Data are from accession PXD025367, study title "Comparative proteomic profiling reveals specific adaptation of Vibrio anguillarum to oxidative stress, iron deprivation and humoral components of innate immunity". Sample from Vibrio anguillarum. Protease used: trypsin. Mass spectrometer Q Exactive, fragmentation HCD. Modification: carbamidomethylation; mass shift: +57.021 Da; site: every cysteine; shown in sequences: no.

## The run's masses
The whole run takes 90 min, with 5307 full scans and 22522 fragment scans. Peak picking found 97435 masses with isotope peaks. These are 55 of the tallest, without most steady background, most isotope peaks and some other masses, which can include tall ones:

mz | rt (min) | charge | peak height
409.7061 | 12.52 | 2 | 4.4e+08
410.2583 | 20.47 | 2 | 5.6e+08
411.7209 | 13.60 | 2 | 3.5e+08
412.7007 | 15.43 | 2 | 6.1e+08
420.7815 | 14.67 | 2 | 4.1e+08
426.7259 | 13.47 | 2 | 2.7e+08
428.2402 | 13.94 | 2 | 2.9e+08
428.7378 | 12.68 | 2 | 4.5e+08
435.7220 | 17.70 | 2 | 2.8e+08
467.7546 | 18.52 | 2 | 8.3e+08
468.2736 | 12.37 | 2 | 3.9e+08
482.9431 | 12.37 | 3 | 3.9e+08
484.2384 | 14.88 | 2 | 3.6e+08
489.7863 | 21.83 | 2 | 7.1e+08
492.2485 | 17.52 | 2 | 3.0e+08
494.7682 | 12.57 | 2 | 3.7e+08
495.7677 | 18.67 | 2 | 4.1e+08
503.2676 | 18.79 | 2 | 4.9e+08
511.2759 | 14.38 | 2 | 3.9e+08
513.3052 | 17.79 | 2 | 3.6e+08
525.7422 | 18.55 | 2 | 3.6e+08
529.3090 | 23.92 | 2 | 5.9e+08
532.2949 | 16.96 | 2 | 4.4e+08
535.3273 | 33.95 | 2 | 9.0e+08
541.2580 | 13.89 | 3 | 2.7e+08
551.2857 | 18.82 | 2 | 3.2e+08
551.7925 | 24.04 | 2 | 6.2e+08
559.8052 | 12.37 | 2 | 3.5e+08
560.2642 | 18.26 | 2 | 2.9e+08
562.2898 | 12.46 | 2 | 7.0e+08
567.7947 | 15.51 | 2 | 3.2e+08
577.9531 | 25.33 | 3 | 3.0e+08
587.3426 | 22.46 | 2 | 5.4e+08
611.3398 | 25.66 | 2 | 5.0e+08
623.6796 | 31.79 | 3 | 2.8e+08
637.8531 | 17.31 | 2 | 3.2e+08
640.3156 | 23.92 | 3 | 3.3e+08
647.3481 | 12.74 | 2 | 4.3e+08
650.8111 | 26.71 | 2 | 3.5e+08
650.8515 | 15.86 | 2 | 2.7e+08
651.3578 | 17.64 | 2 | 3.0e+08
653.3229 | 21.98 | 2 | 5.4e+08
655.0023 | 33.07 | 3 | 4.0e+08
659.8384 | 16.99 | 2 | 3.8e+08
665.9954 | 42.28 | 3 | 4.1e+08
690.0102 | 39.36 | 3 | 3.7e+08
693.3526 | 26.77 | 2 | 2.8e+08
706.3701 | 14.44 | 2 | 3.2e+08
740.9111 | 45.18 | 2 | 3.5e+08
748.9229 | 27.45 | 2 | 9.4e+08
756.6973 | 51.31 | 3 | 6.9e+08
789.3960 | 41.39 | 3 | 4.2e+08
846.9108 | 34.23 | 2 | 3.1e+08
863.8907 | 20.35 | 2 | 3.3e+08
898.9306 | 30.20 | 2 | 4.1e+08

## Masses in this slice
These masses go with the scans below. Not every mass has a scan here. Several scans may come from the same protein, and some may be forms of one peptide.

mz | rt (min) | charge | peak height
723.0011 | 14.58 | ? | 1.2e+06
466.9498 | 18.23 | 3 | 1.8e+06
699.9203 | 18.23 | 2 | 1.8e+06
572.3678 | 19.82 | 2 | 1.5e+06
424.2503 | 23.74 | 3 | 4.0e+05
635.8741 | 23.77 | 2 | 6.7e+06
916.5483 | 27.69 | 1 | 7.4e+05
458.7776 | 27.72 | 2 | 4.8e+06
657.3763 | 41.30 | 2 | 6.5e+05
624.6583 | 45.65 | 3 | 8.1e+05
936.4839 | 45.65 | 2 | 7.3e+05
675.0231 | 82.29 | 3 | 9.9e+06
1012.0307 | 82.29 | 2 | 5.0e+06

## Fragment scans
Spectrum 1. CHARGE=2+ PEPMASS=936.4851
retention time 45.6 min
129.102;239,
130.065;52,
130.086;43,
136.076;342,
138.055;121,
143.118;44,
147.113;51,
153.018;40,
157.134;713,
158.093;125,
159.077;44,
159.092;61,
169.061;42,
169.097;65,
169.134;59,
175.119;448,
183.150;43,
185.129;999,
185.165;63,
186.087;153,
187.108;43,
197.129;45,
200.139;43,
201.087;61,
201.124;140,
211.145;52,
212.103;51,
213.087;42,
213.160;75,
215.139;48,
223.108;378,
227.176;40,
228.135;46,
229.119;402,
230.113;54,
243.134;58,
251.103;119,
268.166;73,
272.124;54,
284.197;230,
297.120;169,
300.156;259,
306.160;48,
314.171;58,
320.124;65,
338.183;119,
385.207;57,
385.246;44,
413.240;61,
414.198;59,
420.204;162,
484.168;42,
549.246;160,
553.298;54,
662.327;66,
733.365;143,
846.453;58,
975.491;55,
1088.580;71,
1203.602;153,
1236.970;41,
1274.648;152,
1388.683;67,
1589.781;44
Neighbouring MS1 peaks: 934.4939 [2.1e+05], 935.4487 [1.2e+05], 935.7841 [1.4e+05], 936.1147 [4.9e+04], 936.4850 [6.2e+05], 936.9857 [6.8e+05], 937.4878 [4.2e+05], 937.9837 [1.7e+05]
Peptide candidates:
1) ALVEANADIELAIENMR [confident]
Protein: Elongation factor Ts (tsf, A0ABD4QSC8)
Annotated peaks: b2+ 185.13, a2+ 157.13, y1+ 175.12, int(VE) 229.12, int(VEA) 300.16, b3+ 284.20, y3+ 420.20, y4+ 549.25, int(AN) 186.09, y10+ 1203.60, y11+ 1274.65, y6+ 733.37, int(VE-CO) 201.12, y1-NH3+ 158.09, int(LV) 213.16, y9+ 1088.58, y12+ 1388.68, y5+ 662.33, int(LV-CO) 185.17, int(EA) 201.09, b4+ 413.24, int(VEAN) 414.20, y7+ 846.45, int(ELA) 314.17, int(IE) 243.13, y8+ 975.49, y2+ 306.16, int(IE-CO) 215.14, a4+ 385.25

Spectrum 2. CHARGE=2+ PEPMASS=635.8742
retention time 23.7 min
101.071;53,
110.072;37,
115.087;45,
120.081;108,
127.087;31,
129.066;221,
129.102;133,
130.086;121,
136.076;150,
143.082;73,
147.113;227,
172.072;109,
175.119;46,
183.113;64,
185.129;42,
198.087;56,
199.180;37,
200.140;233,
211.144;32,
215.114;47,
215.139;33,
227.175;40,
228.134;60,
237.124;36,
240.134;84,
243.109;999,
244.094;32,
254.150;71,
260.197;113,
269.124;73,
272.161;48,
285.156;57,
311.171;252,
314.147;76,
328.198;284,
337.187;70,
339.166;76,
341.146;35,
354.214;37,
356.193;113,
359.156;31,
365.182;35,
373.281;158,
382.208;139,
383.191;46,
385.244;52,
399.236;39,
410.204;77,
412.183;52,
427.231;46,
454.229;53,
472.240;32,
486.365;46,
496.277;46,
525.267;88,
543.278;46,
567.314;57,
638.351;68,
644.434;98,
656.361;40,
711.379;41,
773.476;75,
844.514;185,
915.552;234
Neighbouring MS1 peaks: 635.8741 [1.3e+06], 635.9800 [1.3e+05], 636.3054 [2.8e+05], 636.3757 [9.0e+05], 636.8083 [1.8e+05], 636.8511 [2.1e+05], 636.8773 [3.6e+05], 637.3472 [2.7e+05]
Peptide candidates:
1) AGNIAAEGTILIK [confident]
Protein: Elongation factor Ts (tsf, A0ABD4QSC8)
Annotated peaks: b3+ 243.11, a4+ 328.20, y9+ 915.55, int(NI-CO) 200.14, y1+ 147.11, b2+ 129.07, y8+ 844.51, y3+ 373.28, y1-H2O+ 129.10, y1-NH3+ 130.09, b4+ 356.19, y2+ 260.20, int(GN) 172.07, y6+ 644.43, b5-NH3+ 410.20, b4-NH3+ 339.17, y7+ 773.48, int(AA) 143.08, int(GTI-H2O) 254.15, int(NI) 228.13, int(GNI) 285.16, a2+ 101.07, int(GTIL) 385.24, int(GTI) 272.16, a3+ 215.11, b5+ 427.23, y4+ 486.37, int(AA-CO) 115.09, int(IA) 185.13, int(IL) 227.18, a5+ 399.24, int(IL-CO) 199.18, int(TI) 215.14, int(AEGT) 359.16

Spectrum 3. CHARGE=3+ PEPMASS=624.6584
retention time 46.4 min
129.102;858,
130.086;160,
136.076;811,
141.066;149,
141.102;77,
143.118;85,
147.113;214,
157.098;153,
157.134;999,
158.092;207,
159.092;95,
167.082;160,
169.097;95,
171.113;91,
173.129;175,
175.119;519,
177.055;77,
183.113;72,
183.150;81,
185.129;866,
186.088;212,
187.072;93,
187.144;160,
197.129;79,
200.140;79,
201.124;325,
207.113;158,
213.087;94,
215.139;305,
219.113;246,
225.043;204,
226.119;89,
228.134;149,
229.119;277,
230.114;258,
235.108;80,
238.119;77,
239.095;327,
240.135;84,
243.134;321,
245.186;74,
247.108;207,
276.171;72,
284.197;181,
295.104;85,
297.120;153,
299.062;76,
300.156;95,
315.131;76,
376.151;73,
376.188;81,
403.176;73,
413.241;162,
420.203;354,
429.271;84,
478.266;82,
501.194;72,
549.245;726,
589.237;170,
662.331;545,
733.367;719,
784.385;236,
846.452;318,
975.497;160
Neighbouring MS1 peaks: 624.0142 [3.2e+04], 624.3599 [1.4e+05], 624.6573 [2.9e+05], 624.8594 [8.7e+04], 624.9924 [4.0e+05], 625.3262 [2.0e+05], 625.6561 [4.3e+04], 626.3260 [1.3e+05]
Same neutral mass as scan 1, in a different charge state. The peaks in common include scan 1's b4+, y1+, y3+, y4+, y5+, y6+, y7+ and y8+.
Peptide candidates:
1) ALVEANADIELAIENMR [confident]
Protein: Elongation factor Ts (tsf, A0ABD4QSC8)
Annotated peaks: a2+ 157.13, b2+ 185.13, y4+ 549.25, y6+ 733.37, y5+ 662.33, y1+ 175.12, y3+ 420.20, int(VE-CO) 201.12, int(IE) 243.13, y7+ 846.45, int(IE-CO) 215.14, int(VE) 229.12, b8+ 784.39, int(AN) 186.09, y1-NH3+ 158.09, b3+ 284.20, b4+ 413.24, y8+ 975.50, int(EAN-H2O) 297.12, int(VEA) 300.16, int(AD) 187.07, int(EAN) 315.13, y3-NH3+ 403.18

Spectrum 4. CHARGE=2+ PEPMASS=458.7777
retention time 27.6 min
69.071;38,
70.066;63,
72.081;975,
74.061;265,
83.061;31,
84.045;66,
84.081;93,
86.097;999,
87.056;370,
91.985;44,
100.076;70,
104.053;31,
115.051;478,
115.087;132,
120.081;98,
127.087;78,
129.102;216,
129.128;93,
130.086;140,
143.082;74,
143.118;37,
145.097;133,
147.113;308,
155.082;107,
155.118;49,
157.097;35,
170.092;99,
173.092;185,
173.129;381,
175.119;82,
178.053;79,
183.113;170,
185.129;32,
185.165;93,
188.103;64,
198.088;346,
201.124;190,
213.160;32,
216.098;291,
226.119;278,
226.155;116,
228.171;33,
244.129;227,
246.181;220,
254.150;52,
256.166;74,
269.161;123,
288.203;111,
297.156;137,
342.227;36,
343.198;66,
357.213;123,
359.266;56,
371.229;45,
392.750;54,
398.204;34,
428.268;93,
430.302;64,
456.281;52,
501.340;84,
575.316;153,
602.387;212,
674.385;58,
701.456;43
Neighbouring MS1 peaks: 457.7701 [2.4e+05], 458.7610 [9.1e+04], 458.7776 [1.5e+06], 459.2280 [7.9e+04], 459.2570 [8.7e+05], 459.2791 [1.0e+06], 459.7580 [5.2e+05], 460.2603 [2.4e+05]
Peptide candidates:
1) [Carbamyl]-ATVTAALVK [fairly confident]
Protein: Elongation factor Ts (tsf, A0ABD4QSC8)
Annotated peaks: immonium L/I 86.10, immonium V 72.08, b1+ 115.05, int(TV-CO) 173.13, a1+ 87.06, b2-H2O+ 198.09, y1+ 147.11, b2+ 216.10, int(TAA-H2O) 226.12, immonium T 74.06, int(TAA) 244.13, y2+ 246.18, y1-H2O+ 129.10, y6+ 602.39, int(TV) 201.12, int(TA) 173.09, int(TV-H2O) 183.11, y1-NH3+ 130.09, b3-H2O+ 297.16, int(TA-CO) 145.10, int(AA-CO) 115.09, int(TAAL) 357.21, int(TA-H2O) 155.08, immonium K-NH3 84.08, int(LV-CO) 185.17, y5+ 501.34, int(AA) 143.08, int(AAL) 256.17, int(VTAA) 343.20, y4+ 430.30, a2+ 188.10, y3+ 359.27, y8-H2O++ 392.75, y7+ 701.46, y7-H2O++ 342.23, b4-H2O+ 398.20, y2-H2O+ 228.17, int(LV) 213.16, int(AL) 185.13

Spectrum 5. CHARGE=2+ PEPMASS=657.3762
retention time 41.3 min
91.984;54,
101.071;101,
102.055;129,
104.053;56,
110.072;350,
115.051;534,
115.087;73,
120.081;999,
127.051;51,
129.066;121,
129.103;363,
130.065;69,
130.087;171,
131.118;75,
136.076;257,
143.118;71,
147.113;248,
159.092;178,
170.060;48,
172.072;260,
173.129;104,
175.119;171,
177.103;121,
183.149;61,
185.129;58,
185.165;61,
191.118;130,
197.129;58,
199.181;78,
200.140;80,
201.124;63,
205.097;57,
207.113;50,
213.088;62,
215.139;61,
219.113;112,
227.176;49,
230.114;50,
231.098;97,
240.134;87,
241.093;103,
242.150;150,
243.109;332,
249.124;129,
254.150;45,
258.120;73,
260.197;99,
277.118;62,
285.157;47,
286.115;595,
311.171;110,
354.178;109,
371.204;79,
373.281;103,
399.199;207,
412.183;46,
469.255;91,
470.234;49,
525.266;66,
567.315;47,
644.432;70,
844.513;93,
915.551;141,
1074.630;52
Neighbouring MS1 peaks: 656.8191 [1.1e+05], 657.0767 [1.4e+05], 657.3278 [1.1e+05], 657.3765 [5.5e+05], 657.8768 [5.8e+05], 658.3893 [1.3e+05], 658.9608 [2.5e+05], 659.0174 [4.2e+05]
Against scan 2, the neutral mass is about 43.00 Da heavier. Recurring here: scan 2's y1+, y2+, y3+, y6+, y8+ and y9+. Shifted by that mass: scan 2's b2+ to 172.07, b3+ to 286.12, b4+ to 399.20, b5+ to 470.23.
Peptide candidates:
1) [Carbamyl]-AGNIAAEGTILIK [fairly confident]
Protein: Elongation factor Ts (tsf, A0ABD4QSC8)
Annotated peaks: b3+ 286.12, b1+ 115.05, y1-H2O+ 129.10, b2+ 172.07, y1+ 147.11, b4+ 399.20, y1-NH3+ 130.09, y9+ 915.55, immonium E 102.06, y3+ 373.28, y2+ 260.20, y8+ 844.51, a4+ 371.20, a3+ 258.12, y6+ 644.43, b5+ 470.23, int(GNI) 285.16

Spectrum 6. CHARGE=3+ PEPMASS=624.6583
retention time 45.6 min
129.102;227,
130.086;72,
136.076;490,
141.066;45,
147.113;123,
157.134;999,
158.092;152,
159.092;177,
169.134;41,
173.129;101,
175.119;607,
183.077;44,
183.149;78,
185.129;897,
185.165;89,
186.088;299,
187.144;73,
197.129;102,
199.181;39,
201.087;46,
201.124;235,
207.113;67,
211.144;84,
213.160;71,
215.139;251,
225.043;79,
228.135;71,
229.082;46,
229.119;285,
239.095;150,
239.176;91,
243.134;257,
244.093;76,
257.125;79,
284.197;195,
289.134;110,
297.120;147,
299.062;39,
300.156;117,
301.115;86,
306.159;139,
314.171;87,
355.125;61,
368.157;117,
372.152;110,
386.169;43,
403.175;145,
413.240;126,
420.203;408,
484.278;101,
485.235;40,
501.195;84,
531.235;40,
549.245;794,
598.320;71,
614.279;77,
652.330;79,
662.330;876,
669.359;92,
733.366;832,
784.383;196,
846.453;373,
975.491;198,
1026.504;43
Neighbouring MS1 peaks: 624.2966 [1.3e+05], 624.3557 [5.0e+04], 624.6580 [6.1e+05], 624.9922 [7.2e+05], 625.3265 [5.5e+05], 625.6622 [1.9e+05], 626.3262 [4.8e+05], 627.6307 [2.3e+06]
The same precursor as scan 3. Shared peaks include scan 3's b8+, y1+, y3+, y4+, y5+, y6+, y7+ and y8+.
Peptide candidates:
1) ALVEANADIELAIENMR [confident]
Protein: Elongation factor Ts (tsf, A0ABD4QSC8)
Annotated peaks: a2+ 157.13, b2+ 185.13, y5+ 662.33, y6+ 733.37, y4+ 549.25, y1+ 175.12, y3+ 420.20, y7+ 846.45, int(AN) 186.09, int(VE) 229.12, int(IE) 243.13, int(IE-CO) 215.14, int(VE-CO) 201.12, y8+ 975.49, b8+ 784.38, b3+ 284.20, y1-NH3+ 158.09, y3-NH3+ 403.18, y2+ 306.16, b4+ 413.24, int(VEA) 300.16, int(ANAD) 372.15, y2-NH3+ 289.13, b5+ 484.28, b7+ 669.36, int(LV-CO) 185.17, int(ELA) 314.17, int(NAD) 301.12, b7-NH3+ 652.33, int(ANA) 257.13, int(EN) 244.09, int(LV) 213.16, b6+ 598.32, int(EA) 201.09, int(EA-H2O) 183.08, int(EANA) 386.17, b10+ 1026.50, y4-H2O+ 531.24

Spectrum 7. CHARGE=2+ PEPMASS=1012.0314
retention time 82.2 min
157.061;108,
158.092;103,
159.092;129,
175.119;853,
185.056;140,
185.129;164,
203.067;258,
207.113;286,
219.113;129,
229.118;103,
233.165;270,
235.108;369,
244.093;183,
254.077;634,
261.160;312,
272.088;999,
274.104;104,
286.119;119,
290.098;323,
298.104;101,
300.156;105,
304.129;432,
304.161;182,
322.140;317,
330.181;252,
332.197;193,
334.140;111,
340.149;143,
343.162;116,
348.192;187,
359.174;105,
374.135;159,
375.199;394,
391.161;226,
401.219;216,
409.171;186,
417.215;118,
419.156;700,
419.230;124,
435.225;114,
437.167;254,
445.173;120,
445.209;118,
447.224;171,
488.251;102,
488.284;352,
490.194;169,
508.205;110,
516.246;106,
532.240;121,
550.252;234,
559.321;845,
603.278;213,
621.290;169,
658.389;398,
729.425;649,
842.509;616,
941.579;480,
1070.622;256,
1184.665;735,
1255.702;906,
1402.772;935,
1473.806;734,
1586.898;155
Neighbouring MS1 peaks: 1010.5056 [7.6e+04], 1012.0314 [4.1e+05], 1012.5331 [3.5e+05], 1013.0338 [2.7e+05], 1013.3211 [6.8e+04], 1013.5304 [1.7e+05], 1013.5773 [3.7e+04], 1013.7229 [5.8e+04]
Peptide candidates:
1) DSSFLAFANEVLAVALAER [confident]
Protein: Elongation factor Ts (tsf, A0ABD4QSC8)
Annotated peaks: b3-H2O+ 272.09, y13+ 1402.77, y12+ 1255.70, y1+ 175.12, y5+ 559.32, y11+ 1184.67, y14+ 1473.81, b4-H2O+ 419.16, y7+ 729.43, y8+ 842.51, y9+ 941.58, int(SSF-H2O) 304.13, y6+ 658.39, y3+ 375.20, int(SF) 235.11, y4+ 488.28, b3+ 290.10, int(SSF) 322.14, int(FL) 261.16, int(SF-CO) 207.11, int(FL-CO) 233.17, b2+ 203.07, y10+ 1070.62, b4+ 437.17, int(SFL-H2O) 330.18, b5+ 550.25, b6-H2O+ 603.28, int(FLA) 332.20, int(SFL) 348.19, a4+ 409.17, int(NE) 244.09, y2+ 304.16, b6+ 621.29, int(LA) 185.13, y15+ 1586.90, b2-H2O+ 185.06, int(AF) 219.11, int(SFLA) 419.23, b5-H2O+ 532.24, int(NEV) 343.16, int(SSFL) 435.23, y1-NH3+ 158.09, int(EV) 229.12

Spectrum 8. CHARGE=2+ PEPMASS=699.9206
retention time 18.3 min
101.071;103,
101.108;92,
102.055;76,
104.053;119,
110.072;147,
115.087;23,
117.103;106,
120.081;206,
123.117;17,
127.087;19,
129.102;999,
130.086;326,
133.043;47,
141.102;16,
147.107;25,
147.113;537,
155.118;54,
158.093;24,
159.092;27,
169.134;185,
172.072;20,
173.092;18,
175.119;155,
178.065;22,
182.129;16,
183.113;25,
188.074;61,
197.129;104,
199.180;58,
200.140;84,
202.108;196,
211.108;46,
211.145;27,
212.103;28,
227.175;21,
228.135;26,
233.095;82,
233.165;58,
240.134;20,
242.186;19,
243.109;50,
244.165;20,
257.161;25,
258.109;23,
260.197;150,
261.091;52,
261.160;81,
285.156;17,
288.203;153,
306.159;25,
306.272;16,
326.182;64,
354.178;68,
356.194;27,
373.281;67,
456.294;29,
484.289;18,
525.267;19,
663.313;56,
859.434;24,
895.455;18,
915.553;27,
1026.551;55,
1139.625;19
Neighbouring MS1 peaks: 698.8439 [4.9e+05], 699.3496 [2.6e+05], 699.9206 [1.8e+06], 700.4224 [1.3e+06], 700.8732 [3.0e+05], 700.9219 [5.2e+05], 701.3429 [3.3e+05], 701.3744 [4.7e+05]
Relative to scan 2, this peptide measures about 128.09 Da heavier. Shared peaks include that scan's y1+, y2+, y3+ and y9+. Moved by the same mass: scan 2's b2+ to 257.16 (b3+ here), b4+ to 484.29 (b5+ here).
Peptide candidates:
1) KAGNIAAEGTILIK [fairly confident]
Protein: Elongation factor Ts (tsf, A0ABD4QSC8)
Annotated peaks: y1-H2O+ 129.10, y1+ 147.11, y1-NH3+ 130.09, y2+ 260.20, a1+ 101.11, b2+ 200.14, immonium E 102.06, b4-NH3+ 354.18, y3+ 373.28, b11+ 1026.55, int(AGN) 243.11, a5+ 456.29, int(AGNI) 356.19, y9+ 915.55, b3+ 257.16, b2-NH3+ 183.11, int(AEG) 258.11, b3-NH3+ 240.13, y2-H2O+ 242.19, b5+ 484.29, b10-H2O+ 895.46, int(GNI) 285.16, b2-H2O+ 182.13

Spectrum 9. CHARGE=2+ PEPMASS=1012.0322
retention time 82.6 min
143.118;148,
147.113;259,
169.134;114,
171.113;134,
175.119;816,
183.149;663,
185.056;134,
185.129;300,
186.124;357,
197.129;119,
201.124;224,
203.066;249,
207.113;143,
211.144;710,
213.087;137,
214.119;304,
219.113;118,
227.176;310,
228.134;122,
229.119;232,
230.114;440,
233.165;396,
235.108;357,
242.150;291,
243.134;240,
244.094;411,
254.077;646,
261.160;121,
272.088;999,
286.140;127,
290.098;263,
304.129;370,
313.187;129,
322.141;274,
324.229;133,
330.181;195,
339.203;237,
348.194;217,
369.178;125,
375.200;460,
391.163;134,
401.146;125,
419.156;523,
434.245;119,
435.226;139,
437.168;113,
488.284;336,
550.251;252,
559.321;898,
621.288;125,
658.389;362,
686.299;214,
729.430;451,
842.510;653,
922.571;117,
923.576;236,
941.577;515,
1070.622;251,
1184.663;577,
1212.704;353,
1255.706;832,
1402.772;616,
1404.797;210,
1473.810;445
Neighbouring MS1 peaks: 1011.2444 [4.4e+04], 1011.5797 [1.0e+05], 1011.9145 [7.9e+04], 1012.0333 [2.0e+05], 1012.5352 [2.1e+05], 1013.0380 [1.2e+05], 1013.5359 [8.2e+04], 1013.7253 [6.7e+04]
Same precursor as scan 7 and at about the same time. Shared peaks include that scan's y7+, y8+, y9+, y10+, y11+, y12+, y13+ and y14+.
Peptide candidates:
1) DSSFLAFANEVLAVALAER [confident]
Protein: Elongation factor Ts (tsf, A0ABD4QSC8)
Annotated peaks: b3-H2O+ 272.09, y5+ 559.32, y12+ 1255.71, y1+ 175.12, y8+ 842.51, y13+ 1402.77, y11+ 1184.66, b4-H2O+ 419.16, y9+ 941.58, y3+ 375.20, y7+ 729.43, y14+ 1473.81, int(NE) 244.09, int(FL-CO) 233.17, int(SSF-H2O) 304.13, y6+ 658.39, int(SF) 235.11, y4+ 488.28, int(LA) 185.13, int(AVA) 242.15, int(SSF) 322.14, b3+ 290.10, b5+ 550.25, y10+ 1070.62, b2+ 203.07, y9-H2O+ 923.58, int(EV) 229.12, int(EV-CO) 201.12, int(SFL) 348.19, int(SFL-H2O) 330.18, int(AV-CO) 143.12, int(SF-CO) 207.11, int(SSFL) 435.23, b2-H2O+ 185.06, int(AV) 171.11, b6+ 621.29, int(FL) 261.16, int(AF) 219.11, b4+ 437.17

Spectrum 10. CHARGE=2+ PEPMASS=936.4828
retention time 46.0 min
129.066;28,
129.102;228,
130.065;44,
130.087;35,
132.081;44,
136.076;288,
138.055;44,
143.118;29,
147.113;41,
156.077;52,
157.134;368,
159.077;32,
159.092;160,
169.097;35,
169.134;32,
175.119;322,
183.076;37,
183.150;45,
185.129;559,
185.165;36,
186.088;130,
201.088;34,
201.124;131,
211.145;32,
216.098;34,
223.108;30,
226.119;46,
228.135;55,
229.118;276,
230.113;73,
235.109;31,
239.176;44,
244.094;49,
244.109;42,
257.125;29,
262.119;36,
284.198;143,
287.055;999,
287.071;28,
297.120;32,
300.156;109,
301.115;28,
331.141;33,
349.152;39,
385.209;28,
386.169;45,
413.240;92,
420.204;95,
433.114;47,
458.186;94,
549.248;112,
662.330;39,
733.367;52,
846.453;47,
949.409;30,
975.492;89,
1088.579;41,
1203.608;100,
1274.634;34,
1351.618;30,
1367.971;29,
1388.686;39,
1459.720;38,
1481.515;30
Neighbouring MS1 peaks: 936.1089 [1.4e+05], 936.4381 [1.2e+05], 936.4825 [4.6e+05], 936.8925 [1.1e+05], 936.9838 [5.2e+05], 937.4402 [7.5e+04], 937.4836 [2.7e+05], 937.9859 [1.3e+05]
The same neutral mass as scan 6, in a different charge state and at about the same time. The peaks in common include scan 6's b4+, y1+, y3+, y4+, y5+, y6+, y7+ and y8+.
Peptide candidates:
1) ALVEANADIELAIENMR [confident]
Protein: Elongation factor Ts (tsf, A0ABD4QSC8)
Annotated peaks: b2+ 185.13, a2+ 157.13, y1+ 175.12, b3+ 284.20, y4+ 549.25, int(VEA) 300.16, y10+ 1203.61, y3+ 420.20, b4+ 413.24, y8+ 975.49, y6+ 733.37, y7+ 846.45, int(EANA) 386.17, y9+ 1088.58, y5+ 662.33, y12+ 1388.69, y13+ 1459.72, y11+ 1274.63, int(ANA) 257.13, int(NAD) 301.12

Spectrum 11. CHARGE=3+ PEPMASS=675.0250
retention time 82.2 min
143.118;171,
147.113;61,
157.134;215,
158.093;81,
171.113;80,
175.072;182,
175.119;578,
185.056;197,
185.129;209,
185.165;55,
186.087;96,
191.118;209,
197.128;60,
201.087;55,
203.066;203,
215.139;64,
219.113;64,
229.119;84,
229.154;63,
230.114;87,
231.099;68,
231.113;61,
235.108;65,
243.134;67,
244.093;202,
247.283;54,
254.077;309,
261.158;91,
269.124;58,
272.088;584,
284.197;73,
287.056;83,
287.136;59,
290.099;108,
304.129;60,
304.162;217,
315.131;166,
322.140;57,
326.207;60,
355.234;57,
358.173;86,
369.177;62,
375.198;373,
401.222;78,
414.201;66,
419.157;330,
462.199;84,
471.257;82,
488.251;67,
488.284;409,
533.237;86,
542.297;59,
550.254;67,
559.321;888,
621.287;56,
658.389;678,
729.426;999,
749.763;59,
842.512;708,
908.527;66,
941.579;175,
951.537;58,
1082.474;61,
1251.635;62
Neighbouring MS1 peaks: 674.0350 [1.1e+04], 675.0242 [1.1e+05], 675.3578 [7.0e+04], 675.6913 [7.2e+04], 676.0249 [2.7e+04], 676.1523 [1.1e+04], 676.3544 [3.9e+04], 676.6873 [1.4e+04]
The same neutral mass as scan 9, at another charge and at about the same time. The peaks in common include scan 9's y1+, y3+, y4+, y5+, y6+, y7+, y8+ and y9+.
Peptide candidates:
1) DSSFLAFANEVLAVALAER [confident]
Protein: Elongation factor Ts (tsf, A0ABD4QSC8)
Annotated peaks: y7+ 729.43, y5+ 559.32, y8+ 842.51, y6+ 658.39, b3-H2O+ 272.09, y1+ 175.12, y4+ 488.28, y3+ 375.20, b4-H2O+ 419.16, y2+ 304.16, int(LA-CO) 157.13, int(AF-CO) 191.12, int(LA) 185.13, b2+ 203.07, int(NE) 244.09, b2-H2O+ 185.06, a2+ 175.07, y9+ 941.58, int(AV-CO) 143.12, int(ANE) 315.13, b3+ 290.10, int(AN) 186.09, int(FL) 261.16, y3-NH3+ 358.17, int(EV) 229.12, int(FANE) 462.20, y4-NH3+ 471.26, y1-NH3+ 158.09, int(AV) 171.11, int(VLA) 284.20, b5+ 550.25, int(ANEV) 414.20, int(SF) 235.11, int(AF) 219.11, b10+ 1082.47, int(SSF-H2O) 304.13, y2-NH3+ 287.14, y5-NH3+ 542.30, int(LAVA) 355.23, int(SSF) 322.14, b6+ 621.29, int(AE) 201.09

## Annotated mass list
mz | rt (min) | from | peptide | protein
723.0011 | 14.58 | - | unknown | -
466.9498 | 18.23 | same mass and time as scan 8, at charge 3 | KAGNIAAEGTILIK | tsf
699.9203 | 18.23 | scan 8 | KAGNIAAEGTILIK | tsf
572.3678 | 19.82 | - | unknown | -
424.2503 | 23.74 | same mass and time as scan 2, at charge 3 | AGNIAAEGTILIK | tsf
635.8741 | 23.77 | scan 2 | AGNIAAEGTILIK | tsf
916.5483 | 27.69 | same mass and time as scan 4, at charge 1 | [Carbamyl]-ATVTAALVK | tsf
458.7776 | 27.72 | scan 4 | [Carbamyl]-ATVTAALVK | tsf
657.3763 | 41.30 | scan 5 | [Carbamyl]-AGNIAAEGTILIK | tsf
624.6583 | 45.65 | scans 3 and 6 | ALVEANADIELAIENMR | tsf
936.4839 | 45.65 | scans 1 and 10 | ALVEANADIELAIENMR | tsf
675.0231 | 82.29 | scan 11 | DSSFLAFANEVLAVALAER | tsf
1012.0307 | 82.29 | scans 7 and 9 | DSSFLAFANEVLAVALAER | tsf

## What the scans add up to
- Scans 1, 2, 3, 4, 5, 6, 7, 8, 9, 10 and 11: 5 peptides of Elongation factor Ts (tsf, A0ABD4QSC8). These scans cover residues 2-10, 26-42, 52-65 and 86-104 of its 281 residues.